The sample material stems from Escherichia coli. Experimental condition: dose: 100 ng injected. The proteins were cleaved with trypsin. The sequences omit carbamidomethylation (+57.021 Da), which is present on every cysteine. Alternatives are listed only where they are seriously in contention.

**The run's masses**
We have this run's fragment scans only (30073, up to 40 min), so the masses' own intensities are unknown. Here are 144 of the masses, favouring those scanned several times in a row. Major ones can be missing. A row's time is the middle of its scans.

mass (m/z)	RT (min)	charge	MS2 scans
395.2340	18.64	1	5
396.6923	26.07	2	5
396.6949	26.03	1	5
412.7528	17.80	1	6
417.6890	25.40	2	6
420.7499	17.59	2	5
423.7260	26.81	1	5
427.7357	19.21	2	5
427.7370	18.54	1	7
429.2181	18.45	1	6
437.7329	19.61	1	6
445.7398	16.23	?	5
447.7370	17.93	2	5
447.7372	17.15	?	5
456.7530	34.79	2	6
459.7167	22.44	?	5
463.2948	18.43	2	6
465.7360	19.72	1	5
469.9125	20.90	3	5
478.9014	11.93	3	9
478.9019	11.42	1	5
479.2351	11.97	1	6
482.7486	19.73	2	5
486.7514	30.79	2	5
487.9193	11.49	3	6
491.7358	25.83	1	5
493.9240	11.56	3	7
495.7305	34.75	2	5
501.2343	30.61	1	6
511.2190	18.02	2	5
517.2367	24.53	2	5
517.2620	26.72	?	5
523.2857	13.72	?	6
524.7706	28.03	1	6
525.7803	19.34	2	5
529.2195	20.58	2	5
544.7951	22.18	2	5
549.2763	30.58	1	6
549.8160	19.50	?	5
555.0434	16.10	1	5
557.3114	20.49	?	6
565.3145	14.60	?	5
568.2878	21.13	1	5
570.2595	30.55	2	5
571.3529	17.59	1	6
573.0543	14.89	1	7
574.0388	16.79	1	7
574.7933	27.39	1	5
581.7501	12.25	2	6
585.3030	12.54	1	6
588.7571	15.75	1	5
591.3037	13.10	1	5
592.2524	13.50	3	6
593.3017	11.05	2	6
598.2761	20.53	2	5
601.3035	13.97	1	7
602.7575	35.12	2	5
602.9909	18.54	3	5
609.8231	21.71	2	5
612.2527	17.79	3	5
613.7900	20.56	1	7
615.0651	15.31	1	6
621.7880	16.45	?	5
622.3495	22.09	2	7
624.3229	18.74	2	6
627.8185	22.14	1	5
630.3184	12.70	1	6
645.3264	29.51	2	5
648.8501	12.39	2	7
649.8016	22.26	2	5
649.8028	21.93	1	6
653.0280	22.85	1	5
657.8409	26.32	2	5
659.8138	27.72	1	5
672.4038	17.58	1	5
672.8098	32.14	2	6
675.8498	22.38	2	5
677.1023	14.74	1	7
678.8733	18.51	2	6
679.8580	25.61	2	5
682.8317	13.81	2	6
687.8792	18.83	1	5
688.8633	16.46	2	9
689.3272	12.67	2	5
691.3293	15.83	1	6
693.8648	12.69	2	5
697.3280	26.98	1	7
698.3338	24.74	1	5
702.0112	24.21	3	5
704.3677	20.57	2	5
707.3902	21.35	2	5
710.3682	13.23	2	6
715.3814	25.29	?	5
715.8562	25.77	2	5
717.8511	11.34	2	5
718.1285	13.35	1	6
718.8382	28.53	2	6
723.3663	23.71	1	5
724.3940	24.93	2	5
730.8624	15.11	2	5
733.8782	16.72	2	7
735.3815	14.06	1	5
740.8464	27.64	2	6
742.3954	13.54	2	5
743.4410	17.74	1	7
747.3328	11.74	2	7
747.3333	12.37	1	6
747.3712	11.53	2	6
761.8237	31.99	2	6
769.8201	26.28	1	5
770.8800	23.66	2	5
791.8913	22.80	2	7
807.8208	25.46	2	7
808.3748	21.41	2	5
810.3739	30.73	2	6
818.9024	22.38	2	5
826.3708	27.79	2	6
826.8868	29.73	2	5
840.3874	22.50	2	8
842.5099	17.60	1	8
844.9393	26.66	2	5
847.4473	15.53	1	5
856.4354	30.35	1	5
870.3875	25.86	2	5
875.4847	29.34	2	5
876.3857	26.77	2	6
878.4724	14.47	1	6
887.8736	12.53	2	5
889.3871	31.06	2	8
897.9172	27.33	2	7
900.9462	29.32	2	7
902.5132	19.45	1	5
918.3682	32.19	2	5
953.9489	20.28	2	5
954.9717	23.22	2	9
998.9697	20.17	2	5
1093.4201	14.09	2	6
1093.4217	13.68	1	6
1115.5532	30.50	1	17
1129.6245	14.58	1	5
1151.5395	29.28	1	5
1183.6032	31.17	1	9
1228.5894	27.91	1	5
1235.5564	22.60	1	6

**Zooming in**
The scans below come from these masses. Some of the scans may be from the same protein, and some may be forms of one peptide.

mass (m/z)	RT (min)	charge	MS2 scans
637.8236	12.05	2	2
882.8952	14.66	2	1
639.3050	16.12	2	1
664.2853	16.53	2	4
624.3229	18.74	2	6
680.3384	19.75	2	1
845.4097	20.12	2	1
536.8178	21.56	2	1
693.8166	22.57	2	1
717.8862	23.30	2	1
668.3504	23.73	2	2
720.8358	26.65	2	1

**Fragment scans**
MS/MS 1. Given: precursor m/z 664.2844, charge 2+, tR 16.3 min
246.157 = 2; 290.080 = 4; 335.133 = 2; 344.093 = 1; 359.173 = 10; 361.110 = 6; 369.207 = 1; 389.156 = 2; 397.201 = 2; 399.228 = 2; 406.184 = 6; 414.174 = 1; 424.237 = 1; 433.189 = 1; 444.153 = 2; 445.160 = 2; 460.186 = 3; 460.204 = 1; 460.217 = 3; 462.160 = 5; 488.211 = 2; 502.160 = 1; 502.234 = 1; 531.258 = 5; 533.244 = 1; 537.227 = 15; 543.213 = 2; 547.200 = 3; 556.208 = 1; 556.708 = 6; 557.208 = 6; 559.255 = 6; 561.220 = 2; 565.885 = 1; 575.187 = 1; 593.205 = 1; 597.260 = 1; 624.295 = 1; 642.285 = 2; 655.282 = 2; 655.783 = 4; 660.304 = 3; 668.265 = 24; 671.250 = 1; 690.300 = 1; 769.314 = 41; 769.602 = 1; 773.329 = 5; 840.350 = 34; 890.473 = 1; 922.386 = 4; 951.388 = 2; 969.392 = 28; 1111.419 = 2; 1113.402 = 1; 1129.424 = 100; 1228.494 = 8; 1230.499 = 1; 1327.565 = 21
Peak assignments:
246.157 → y2
406.184 → y3
537.227 → y4
668.265 → y5
769.314 → y6
840.350 → y7
969.392 → y8
1129.424 → y9
1228.494 → y10
359.173 → b3
488.211 → b4
559.255 → b5
660.304 → b6
922.386 → b8
389.156 → y3-NH3
951.388 → y8-H2O
1111.419 → y9-H2O
556.208 → y9-H2O++
556.708 → y9-NH3++
642.285 → b6-H2O
773.329 → b7-H2O
531.258 → a5
655.282 → precursor-H2O++
1327.565 → precursor
290.080 → int(CE)
460.186 → int(VCEA)
557.208 → y9-NH3++ isotope
Hits:
- VVCEATMMCAR: almost certain, 99%

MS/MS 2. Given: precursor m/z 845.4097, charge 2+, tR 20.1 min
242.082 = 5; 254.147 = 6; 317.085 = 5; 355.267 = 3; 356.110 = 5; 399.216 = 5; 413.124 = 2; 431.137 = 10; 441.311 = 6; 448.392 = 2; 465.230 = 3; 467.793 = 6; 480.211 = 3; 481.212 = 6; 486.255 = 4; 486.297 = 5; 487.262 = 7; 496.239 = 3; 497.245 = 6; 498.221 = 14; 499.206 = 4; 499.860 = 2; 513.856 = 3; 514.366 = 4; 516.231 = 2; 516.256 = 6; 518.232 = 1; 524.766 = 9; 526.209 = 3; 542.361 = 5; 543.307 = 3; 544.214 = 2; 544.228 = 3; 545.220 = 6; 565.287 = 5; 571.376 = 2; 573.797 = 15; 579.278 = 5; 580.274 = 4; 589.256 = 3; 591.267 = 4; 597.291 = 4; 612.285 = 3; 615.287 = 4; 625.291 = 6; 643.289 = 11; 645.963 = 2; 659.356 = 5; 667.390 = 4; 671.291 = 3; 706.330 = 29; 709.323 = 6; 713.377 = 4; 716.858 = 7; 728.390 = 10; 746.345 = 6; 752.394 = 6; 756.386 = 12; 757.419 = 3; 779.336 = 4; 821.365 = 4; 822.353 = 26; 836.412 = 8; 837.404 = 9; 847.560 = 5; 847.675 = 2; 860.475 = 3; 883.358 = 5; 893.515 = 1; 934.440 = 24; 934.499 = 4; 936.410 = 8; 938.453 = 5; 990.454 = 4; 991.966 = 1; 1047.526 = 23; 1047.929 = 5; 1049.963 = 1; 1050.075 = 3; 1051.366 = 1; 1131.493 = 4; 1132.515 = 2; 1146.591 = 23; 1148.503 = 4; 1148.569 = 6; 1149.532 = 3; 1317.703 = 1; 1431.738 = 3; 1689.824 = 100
Peak assignments:
706.330 → y5
821.365 → y6
934.440 → y7
1047.526 → y8
1146.591 → y9
573.797 → y9++
1431.738 → y12
431.137 → b4
544.228 → b5
643.289 → b6
756.386 → b7
565.287 → y9-NH3++
356.110 → b3-H2O
413.124 → b4-H2O
526.209 → b5-H2O
625.291 → b6-H2O
516.231 → a5
836.412 → precursor-H2O++
Hits:
- EEDGIVLIDQDKCR: almost certain, 99%

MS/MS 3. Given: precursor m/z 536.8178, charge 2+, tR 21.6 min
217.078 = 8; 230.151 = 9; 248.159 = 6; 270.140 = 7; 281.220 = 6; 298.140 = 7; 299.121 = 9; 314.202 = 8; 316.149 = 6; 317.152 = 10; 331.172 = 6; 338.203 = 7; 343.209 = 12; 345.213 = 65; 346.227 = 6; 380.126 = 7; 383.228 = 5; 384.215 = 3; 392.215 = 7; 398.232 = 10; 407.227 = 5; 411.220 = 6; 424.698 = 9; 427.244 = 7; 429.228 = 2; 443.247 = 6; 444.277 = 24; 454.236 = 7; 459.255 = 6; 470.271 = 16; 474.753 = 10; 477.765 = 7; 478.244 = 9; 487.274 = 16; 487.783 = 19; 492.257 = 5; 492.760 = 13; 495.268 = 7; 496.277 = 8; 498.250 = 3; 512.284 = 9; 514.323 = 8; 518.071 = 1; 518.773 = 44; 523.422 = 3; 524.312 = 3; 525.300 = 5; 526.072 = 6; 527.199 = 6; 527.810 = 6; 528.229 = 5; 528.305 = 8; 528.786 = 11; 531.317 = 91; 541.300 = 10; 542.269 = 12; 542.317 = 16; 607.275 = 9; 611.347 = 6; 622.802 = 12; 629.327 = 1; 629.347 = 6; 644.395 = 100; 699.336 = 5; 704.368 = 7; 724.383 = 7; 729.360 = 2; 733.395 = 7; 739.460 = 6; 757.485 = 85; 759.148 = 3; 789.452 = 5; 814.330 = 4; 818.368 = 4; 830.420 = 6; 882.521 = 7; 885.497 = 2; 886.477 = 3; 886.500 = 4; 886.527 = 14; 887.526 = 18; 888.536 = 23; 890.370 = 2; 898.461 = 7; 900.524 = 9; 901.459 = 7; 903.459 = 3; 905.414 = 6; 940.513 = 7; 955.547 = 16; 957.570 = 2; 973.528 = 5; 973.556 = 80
Peak assignments:
248.159 → y2
345.213 → y3
444.277 → y4
531.317 → y5
644.395 → y6
757.485 → y7
886.527 → y8
973.556 → y9
487.274 → y9++
316.149 → b3
429.228 → b4
542.317 → b5
629.347 → b6
230.151 → y2-H2O
739.460 → y7-H2O
955.547 → y9-H2O
298.140 → b3-H2O
411.220 → b4-H2O
524.312 → b5-H2O
611.347 → b6-H2O
514.323 → a5
527.810 → precursor-H2O++
528.305 → precursor-NH3++
443.247 → int(SELL)
Hits:
- VSELLSVPTK: almost certain, 99%

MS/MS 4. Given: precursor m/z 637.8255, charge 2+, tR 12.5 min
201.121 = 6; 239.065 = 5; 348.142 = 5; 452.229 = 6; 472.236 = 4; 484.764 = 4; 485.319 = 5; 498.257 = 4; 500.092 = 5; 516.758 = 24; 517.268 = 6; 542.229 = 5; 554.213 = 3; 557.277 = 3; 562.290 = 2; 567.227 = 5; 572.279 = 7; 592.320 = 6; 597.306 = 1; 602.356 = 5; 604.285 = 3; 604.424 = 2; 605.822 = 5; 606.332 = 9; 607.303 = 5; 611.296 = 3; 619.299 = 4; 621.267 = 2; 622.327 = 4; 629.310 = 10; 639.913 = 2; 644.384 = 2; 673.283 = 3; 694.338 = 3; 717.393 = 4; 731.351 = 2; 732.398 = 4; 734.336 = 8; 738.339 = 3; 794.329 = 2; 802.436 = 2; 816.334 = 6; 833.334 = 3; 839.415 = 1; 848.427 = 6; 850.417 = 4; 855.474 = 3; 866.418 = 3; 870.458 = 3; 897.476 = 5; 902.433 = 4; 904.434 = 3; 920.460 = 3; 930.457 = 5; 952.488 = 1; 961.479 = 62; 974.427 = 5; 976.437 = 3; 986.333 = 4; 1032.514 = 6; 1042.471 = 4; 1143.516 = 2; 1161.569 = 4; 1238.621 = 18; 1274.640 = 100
Peak assignments:
602.356 → y5
717.393 → y6
961.479 → y8
1032.514 → y9
516.758 → y9++
1161.569 → y10
673.283 → b6
897.476 → y8-CH4SO
472.236 → y8-H2O++
484.764 → y9-CH4SO++
572.279 → y10-H2O++
605.822 → precursor-CH4SO++
629.310 → precursor-NH3++
1274.640 → precursor
Hits:
- IEAPM[Oxidation]DEGLKR: highly likely, 95%

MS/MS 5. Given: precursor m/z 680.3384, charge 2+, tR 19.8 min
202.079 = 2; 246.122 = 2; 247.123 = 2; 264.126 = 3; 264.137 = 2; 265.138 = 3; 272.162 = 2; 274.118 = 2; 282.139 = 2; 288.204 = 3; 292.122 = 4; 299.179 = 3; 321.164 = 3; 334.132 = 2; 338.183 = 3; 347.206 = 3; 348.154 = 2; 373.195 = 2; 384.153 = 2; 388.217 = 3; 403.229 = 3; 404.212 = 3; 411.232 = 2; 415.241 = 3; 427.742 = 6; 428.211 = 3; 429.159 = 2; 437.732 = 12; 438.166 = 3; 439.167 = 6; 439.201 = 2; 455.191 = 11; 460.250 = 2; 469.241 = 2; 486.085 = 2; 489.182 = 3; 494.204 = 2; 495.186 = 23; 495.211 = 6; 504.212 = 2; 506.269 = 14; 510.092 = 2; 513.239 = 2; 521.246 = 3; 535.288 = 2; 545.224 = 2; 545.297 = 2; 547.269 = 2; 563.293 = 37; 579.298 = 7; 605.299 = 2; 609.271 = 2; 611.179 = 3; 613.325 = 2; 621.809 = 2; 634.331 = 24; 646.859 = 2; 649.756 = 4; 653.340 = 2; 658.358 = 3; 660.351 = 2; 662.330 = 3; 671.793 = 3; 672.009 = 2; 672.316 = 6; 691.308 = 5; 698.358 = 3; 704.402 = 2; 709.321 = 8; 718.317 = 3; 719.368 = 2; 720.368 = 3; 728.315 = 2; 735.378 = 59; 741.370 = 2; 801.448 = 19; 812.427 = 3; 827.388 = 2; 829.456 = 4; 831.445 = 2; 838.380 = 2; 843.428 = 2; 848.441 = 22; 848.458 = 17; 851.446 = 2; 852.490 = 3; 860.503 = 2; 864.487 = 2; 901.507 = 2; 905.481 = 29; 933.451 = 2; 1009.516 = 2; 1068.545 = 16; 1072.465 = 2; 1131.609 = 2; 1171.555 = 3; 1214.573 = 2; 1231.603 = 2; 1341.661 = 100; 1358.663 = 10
Peak assignments:
338.183 → y2
506.269 → y4
563.293 → y5
634.331 → y6
735.378 → y7
848.458 → y8
905.481 → y9
1068.545 → y10
1231.603 → y11
455.191 → b3
831.445 → y8-NH3
1214.573 → y11-NH3
274.118 → b2-H2O
438.166 → b3-NH3
494.204 → b4-H2O
495.186 → b4-NH3
709.321 → b6-NH3
933.451 → b9-H2O
264.137 → a2
272.162 → int(GIT)
384.153 → int(YYG)
Hits:
- QYYGITAGPAYR: almost certain, 99%

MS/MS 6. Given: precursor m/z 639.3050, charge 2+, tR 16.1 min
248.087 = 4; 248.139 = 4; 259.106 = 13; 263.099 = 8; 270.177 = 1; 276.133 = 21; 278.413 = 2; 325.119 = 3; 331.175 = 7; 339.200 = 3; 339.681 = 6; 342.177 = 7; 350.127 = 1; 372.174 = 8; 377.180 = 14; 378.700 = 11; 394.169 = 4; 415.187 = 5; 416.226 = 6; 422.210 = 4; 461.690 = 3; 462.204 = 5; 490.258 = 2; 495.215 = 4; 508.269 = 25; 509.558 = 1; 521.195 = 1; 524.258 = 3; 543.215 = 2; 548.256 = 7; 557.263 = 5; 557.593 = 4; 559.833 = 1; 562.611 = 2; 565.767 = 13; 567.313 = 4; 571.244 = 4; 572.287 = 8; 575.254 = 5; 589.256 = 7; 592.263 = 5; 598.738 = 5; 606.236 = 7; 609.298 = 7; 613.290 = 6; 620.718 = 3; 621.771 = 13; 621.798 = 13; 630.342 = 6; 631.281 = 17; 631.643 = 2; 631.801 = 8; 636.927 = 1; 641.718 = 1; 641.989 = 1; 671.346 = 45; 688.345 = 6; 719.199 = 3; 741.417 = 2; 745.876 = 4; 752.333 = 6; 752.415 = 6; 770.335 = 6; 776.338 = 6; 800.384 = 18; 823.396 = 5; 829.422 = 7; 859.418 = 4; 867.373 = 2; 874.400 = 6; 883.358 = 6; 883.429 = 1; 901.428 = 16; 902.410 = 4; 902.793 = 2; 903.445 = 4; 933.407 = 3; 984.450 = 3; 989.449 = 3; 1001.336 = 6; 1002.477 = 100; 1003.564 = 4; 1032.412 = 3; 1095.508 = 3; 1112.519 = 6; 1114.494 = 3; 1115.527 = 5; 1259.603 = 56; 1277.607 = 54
Peak assignments:
508.269 → y4
671.346 → y5
800.384 → y6
901.428 → y7
1002.477 → y8
565.767 → y9++
276.133 → b2
377.180 → b3
770.335 → b6
867.373 → b7
490.258 → y4-H2O
883.429 → y7-H2O
984.450 → y8-H2O
1112.519 → y9-H2O
557.263 → y9-NH3++
259.106 → b2-NH3
589.256 → b5-H2O
752.333 → b6-H2O
1114.494 → b9-NH3
248.139 → a2
1277.607 → precursor
Hits:
- FQTTEYPTYK: almost certain, 99%

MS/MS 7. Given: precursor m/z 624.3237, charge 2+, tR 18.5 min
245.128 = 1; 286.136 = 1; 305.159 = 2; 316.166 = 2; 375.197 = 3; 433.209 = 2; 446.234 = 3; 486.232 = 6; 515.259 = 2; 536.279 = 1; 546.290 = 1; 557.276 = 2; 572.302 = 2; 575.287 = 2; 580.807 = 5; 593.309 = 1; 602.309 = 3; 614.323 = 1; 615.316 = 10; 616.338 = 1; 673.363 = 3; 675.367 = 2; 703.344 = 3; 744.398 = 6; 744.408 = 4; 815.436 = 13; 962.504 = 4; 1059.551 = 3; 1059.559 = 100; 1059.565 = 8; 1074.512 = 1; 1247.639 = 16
Peak assignments:
375.197 → y3
446.234 → y4
673.363 → y6
744.398 → y7
815.436 → y8
962.504 → y9
1059.559 → y10
580.807 → y11++
286.136 → b3
433.209 → b4
575.287 → b6
703.344 → b7
572.302 → y11-NH3++
486.232 → b5-H2O
557.276 → b6-H2O
615.316 → precursor-H2O++
1247.639 → precursor
245.128 → int(PF)
316.166 → int(PFA)
515.259 → int(PFAAQ)
Hits:
- STPFAAQVAAER: almost certain, 99%

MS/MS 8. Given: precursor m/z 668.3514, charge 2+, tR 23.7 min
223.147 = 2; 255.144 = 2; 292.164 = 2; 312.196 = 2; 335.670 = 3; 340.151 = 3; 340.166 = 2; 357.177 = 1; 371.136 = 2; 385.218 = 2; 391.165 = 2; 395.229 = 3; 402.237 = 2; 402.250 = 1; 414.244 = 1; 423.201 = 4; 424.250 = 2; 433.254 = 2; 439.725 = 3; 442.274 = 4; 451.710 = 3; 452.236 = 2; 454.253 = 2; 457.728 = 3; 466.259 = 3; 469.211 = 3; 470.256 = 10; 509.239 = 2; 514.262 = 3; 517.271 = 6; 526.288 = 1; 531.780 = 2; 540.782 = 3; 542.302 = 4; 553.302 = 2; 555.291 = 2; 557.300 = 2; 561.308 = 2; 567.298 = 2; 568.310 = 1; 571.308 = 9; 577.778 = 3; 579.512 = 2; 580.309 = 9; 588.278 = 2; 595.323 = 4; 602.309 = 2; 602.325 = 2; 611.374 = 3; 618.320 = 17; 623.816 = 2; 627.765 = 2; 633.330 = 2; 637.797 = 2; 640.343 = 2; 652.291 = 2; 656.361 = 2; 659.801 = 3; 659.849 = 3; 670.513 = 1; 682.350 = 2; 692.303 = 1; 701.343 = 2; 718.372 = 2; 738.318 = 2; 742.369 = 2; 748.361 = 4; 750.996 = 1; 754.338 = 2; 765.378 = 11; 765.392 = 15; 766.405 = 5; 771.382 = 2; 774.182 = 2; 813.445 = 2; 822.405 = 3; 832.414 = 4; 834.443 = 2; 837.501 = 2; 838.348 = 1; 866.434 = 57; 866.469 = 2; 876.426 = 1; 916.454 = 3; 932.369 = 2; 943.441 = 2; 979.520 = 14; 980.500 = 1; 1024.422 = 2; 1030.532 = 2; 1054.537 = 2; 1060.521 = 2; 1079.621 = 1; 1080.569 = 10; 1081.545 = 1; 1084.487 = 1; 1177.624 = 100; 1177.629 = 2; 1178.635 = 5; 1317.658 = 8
Peak assignments:
402.250 → y3
517.271 → y4
618.320 → y5
765.392 → y6
866.434 → y7
979.520 → y8
1080.569 → y9
540.782 → y9++
1177.624 → y10
357.177 → b4
470.256 → b5
571.308 → b6
718.372 → b7
385.218 → y3-NH3
748.361 → y6-NH3
531.780 → y9-H2O++
580.309 → y10-H2O++
623.816 → y11-H2O++
553.302 → b6-H2O
916.454 → b9-H2O
1178.635 → y10 isotope
Hits:
- ASPTLTFTDINR: almost certain, 99%

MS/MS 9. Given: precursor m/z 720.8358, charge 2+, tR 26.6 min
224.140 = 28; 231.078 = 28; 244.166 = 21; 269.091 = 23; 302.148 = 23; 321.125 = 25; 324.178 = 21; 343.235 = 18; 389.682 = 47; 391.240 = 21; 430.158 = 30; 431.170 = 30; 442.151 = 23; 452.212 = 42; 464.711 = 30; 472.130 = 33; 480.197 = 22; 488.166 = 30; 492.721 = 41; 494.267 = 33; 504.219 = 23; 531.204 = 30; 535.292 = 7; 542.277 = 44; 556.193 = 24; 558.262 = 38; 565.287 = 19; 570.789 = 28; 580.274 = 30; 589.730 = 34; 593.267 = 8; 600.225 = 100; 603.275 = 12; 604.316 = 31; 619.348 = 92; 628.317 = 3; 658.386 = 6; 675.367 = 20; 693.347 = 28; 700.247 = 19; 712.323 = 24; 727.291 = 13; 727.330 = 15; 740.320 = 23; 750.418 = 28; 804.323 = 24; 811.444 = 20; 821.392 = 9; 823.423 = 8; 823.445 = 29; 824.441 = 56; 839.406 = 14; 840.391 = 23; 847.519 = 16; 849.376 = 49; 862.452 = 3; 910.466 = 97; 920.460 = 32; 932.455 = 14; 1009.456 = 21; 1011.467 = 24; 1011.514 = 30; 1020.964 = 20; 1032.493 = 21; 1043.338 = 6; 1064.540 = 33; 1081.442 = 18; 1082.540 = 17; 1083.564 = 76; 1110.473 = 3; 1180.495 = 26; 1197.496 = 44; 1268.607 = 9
Peak assignments:
244.166 → y2
343.235 → y3
619.348 → y5
823.445 → y7
910.466 → y8
1011.514 → y9
1082.540 → y10
1268.607 → y12
430.158 → b5
531.204 → b6
1197.496 → b12
1064.540 → y10-H2O
600.225 → b7-H2O
804.323 → b9-H2O
1180.495 → b12-NH3
712.323 → precursor-NH3++
Hits:
- N[Deamidated]GGEATSGFFEVPK: almost certain, 98%

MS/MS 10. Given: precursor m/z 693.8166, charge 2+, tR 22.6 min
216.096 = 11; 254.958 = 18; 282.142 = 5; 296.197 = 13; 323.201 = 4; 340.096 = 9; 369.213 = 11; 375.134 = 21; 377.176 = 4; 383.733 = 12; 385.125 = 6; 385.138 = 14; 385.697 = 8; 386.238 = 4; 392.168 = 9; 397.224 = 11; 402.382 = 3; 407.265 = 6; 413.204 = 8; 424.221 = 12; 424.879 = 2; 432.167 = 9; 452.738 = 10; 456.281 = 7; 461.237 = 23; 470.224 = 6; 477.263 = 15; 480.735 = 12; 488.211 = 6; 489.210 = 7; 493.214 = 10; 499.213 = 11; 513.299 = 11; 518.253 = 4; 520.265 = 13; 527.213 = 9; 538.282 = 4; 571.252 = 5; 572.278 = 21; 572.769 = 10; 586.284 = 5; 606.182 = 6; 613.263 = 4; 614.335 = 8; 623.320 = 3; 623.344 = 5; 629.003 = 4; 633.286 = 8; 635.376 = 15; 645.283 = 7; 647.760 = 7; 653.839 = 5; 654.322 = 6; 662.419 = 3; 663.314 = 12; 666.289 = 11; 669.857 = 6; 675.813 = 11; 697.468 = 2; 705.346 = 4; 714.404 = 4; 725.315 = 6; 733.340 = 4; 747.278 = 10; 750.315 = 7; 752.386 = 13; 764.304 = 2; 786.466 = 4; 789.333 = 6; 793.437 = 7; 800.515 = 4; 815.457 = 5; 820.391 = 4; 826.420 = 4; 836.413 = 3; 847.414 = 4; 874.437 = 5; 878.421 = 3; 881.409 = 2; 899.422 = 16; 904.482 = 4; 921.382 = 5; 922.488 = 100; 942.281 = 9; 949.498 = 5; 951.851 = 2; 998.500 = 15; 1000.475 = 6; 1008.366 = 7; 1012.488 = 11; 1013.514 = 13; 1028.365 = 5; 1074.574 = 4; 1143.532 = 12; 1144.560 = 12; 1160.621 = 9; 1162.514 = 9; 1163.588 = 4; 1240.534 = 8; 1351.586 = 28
Peak assignments:
623.344 → y5
752.386 → y6
899.422 → y7
1012.488 → y8
1143.532 → y9
572.278 → y9++
375.134 → b3
488.211 → b4
764.304 → b6
1240.534 → b10
881.409 → y7-H2O
747.278 → b6-NH3
216.096 → a2
Hits:
- DQMIM[Oxidation]EVTFEK: almost certain, 99%

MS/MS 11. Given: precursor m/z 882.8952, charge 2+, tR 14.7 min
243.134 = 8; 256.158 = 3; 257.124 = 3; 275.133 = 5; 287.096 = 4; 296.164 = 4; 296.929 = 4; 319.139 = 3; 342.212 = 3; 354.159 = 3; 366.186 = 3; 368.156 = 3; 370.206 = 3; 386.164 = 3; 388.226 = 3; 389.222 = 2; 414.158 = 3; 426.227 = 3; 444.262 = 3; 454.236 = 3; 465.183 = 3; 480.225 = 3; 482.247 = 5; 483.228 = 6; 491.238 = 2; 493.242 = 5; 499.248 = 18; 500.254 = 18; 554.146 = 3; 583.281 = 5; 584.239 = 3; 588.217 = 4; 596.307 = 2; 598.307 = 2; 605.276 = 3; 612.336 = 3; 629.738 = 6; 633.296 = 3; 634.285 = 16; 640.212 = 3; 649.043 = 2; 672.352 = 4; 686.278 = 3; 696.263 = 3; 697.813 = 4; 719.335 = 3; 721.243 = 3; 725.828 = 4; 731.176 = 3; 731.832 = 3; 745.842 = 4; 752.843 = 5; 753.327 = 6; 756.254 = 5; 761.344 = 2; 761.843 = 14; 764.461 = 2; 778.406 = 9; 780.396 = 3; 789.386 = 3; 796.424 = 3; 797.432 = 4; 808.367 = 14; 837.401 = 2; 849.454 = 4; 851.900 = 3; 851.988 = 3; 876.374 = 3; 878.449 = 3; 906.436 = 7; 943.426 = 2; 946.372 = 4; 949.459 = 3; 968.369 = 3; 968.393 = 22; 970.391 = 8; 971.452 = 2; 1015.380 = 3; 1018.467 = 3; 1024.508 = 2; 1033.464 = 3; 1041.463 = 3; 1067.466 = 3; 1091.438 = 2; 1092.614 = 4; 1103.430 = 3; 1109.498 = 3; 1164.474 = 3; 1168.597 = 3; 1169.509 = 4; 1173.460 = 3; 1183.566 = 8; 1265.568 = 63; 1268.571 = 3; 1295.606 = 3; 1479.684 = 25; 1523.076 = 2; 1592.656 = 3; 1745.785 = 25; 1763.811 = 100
Peak assignments:
491.238 → y4
808.367 → y7
968.393 → y8
1067.466 → y9
1265.568 → y11
633.296 → y11++
725.828 → y13++
761.344 → y14++
243.134 → b2
499.248 → b5
596.307 → b6
796.424 → b8
752.843 → y14-NH3++
296.164 → b3-H2O
778.406 → b8-H2O
1763.811 → precursor
257.124 → int(AGQ)
500.254 → b5 isotope
761.843 → y14++ isotope
797.432 → b8 isotope
Hits:
- IEAGQPTVCSETCVGR as its M+1 isotope: more likely than not, 75%
- none of these: less likely, 25%

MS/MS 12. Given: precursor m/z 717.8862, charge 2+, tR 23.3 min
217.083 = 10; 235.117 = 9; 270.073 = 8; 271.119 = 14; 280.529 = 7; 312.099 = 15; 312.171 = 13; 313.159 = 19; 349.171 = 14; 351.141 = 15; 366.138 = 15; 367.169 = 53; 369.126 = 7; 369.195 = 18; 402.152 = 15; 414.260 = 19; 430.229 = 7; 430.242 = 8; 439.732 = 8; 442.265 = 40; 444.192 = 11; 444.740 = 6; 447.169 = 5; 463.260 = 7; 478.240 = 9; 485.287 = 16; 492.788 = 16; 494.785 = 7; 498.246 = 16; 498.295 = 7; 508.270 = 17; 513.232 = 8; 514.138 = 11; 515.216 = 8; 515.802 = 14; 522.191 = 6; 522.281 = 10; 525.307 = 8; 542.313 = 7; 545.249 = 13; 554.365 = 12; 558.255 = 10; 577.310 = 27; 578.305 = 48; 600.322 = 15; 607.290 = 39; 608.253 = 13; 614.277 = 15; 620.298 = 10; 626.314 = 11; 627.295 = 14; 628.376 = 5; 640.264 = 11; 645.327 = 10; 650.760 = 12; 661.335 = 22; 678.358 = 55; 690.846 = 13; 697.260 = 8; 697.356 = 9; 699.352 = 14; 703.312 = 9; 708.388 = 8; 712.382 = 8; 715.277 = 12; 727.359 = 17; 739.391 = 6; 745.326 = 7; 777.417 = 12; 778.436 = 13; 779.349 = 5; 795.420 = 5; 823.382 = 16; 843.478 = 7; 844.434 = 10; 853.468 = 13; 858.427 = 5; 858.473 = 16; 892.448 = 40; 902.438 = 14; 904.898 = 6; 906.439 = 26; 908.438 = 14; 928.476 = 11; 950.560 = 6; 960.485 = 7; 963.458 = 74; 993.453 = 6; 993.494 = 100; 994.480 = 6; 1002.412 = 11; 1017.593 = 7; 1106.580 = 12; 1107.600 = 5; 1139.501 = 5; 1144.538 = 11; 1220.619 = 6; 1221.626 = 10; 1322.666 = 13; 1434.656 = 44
Peak assignments:
367.169 → y3
577.310 → y5
678.358 → y6
777.417 → y7
892.448 → y8
993.494 → y9
1106.580 → y10
1220.619 → y11
661.335 → y12++
442.265 → b4
858.473 → b8
525.307 → b5-H2O
739.391 → b7-H2O
430.229 → int(TNIT)
Hits:
- ITNITDVTPIPHN: almost certain, 99%

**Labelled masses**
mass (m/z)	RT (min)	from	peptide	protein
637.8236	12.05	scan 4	IEAPM[Oxidation]DEGLKR	rluC
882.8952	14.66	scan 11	IEAGQPTVCSETCVGR as its M+1 isotope (uncertain)	narH, if the peptide is right
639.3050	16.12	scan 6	FQTTEYPTYK	ompX
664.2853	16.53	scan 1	VVCEATMMCAR	fabZ
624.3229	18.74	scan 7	STPFAAQVAAER	rpsK
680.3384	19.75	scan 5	QYYGITAGPAYR	ompX
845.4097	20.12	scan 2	EEDGIVLIDQDKCR	narH (or a close relative)
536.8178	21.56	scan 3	VSELLSVPTK	lpxT
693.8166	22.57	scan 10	DQMIM[Oxidation]EVTFEK	fabZ
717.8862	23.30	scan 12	ITNITDVTPIPHN	rpsK
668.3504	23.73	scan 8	ASPTLTFTDINR	lpxT
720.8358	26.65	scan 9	N[Deamidated]GGEATSGFFEVPK	lepB

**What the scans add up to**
- Scans 1 and 10: 2 peptides of 3-hydroxyacyl-[acyl-carrier-protein] dehydratase FabZ (fabZ, P0A6Q8). These scans cover residues 109-119 and 137-147 of its 151 residues.
- Scans 3 and 8: 2 peptides of Lipid A 1-diphosphate synthase (lpxT, P76445). These scans cover residues 118-139 of its 237 residues.
- Scans 5 and 6: 2 peptides of Outer membrane protein X (ompX, P0A919). These scans cover residues 84-95 and 113-122 of its 171 residues.
- Scans 7 and 12: 2 peptides of Small ribosomal subunit protein uS11 (rpsK, P0A7S1). These scans cover residues 58-69 and 107-119 of its 129 residues.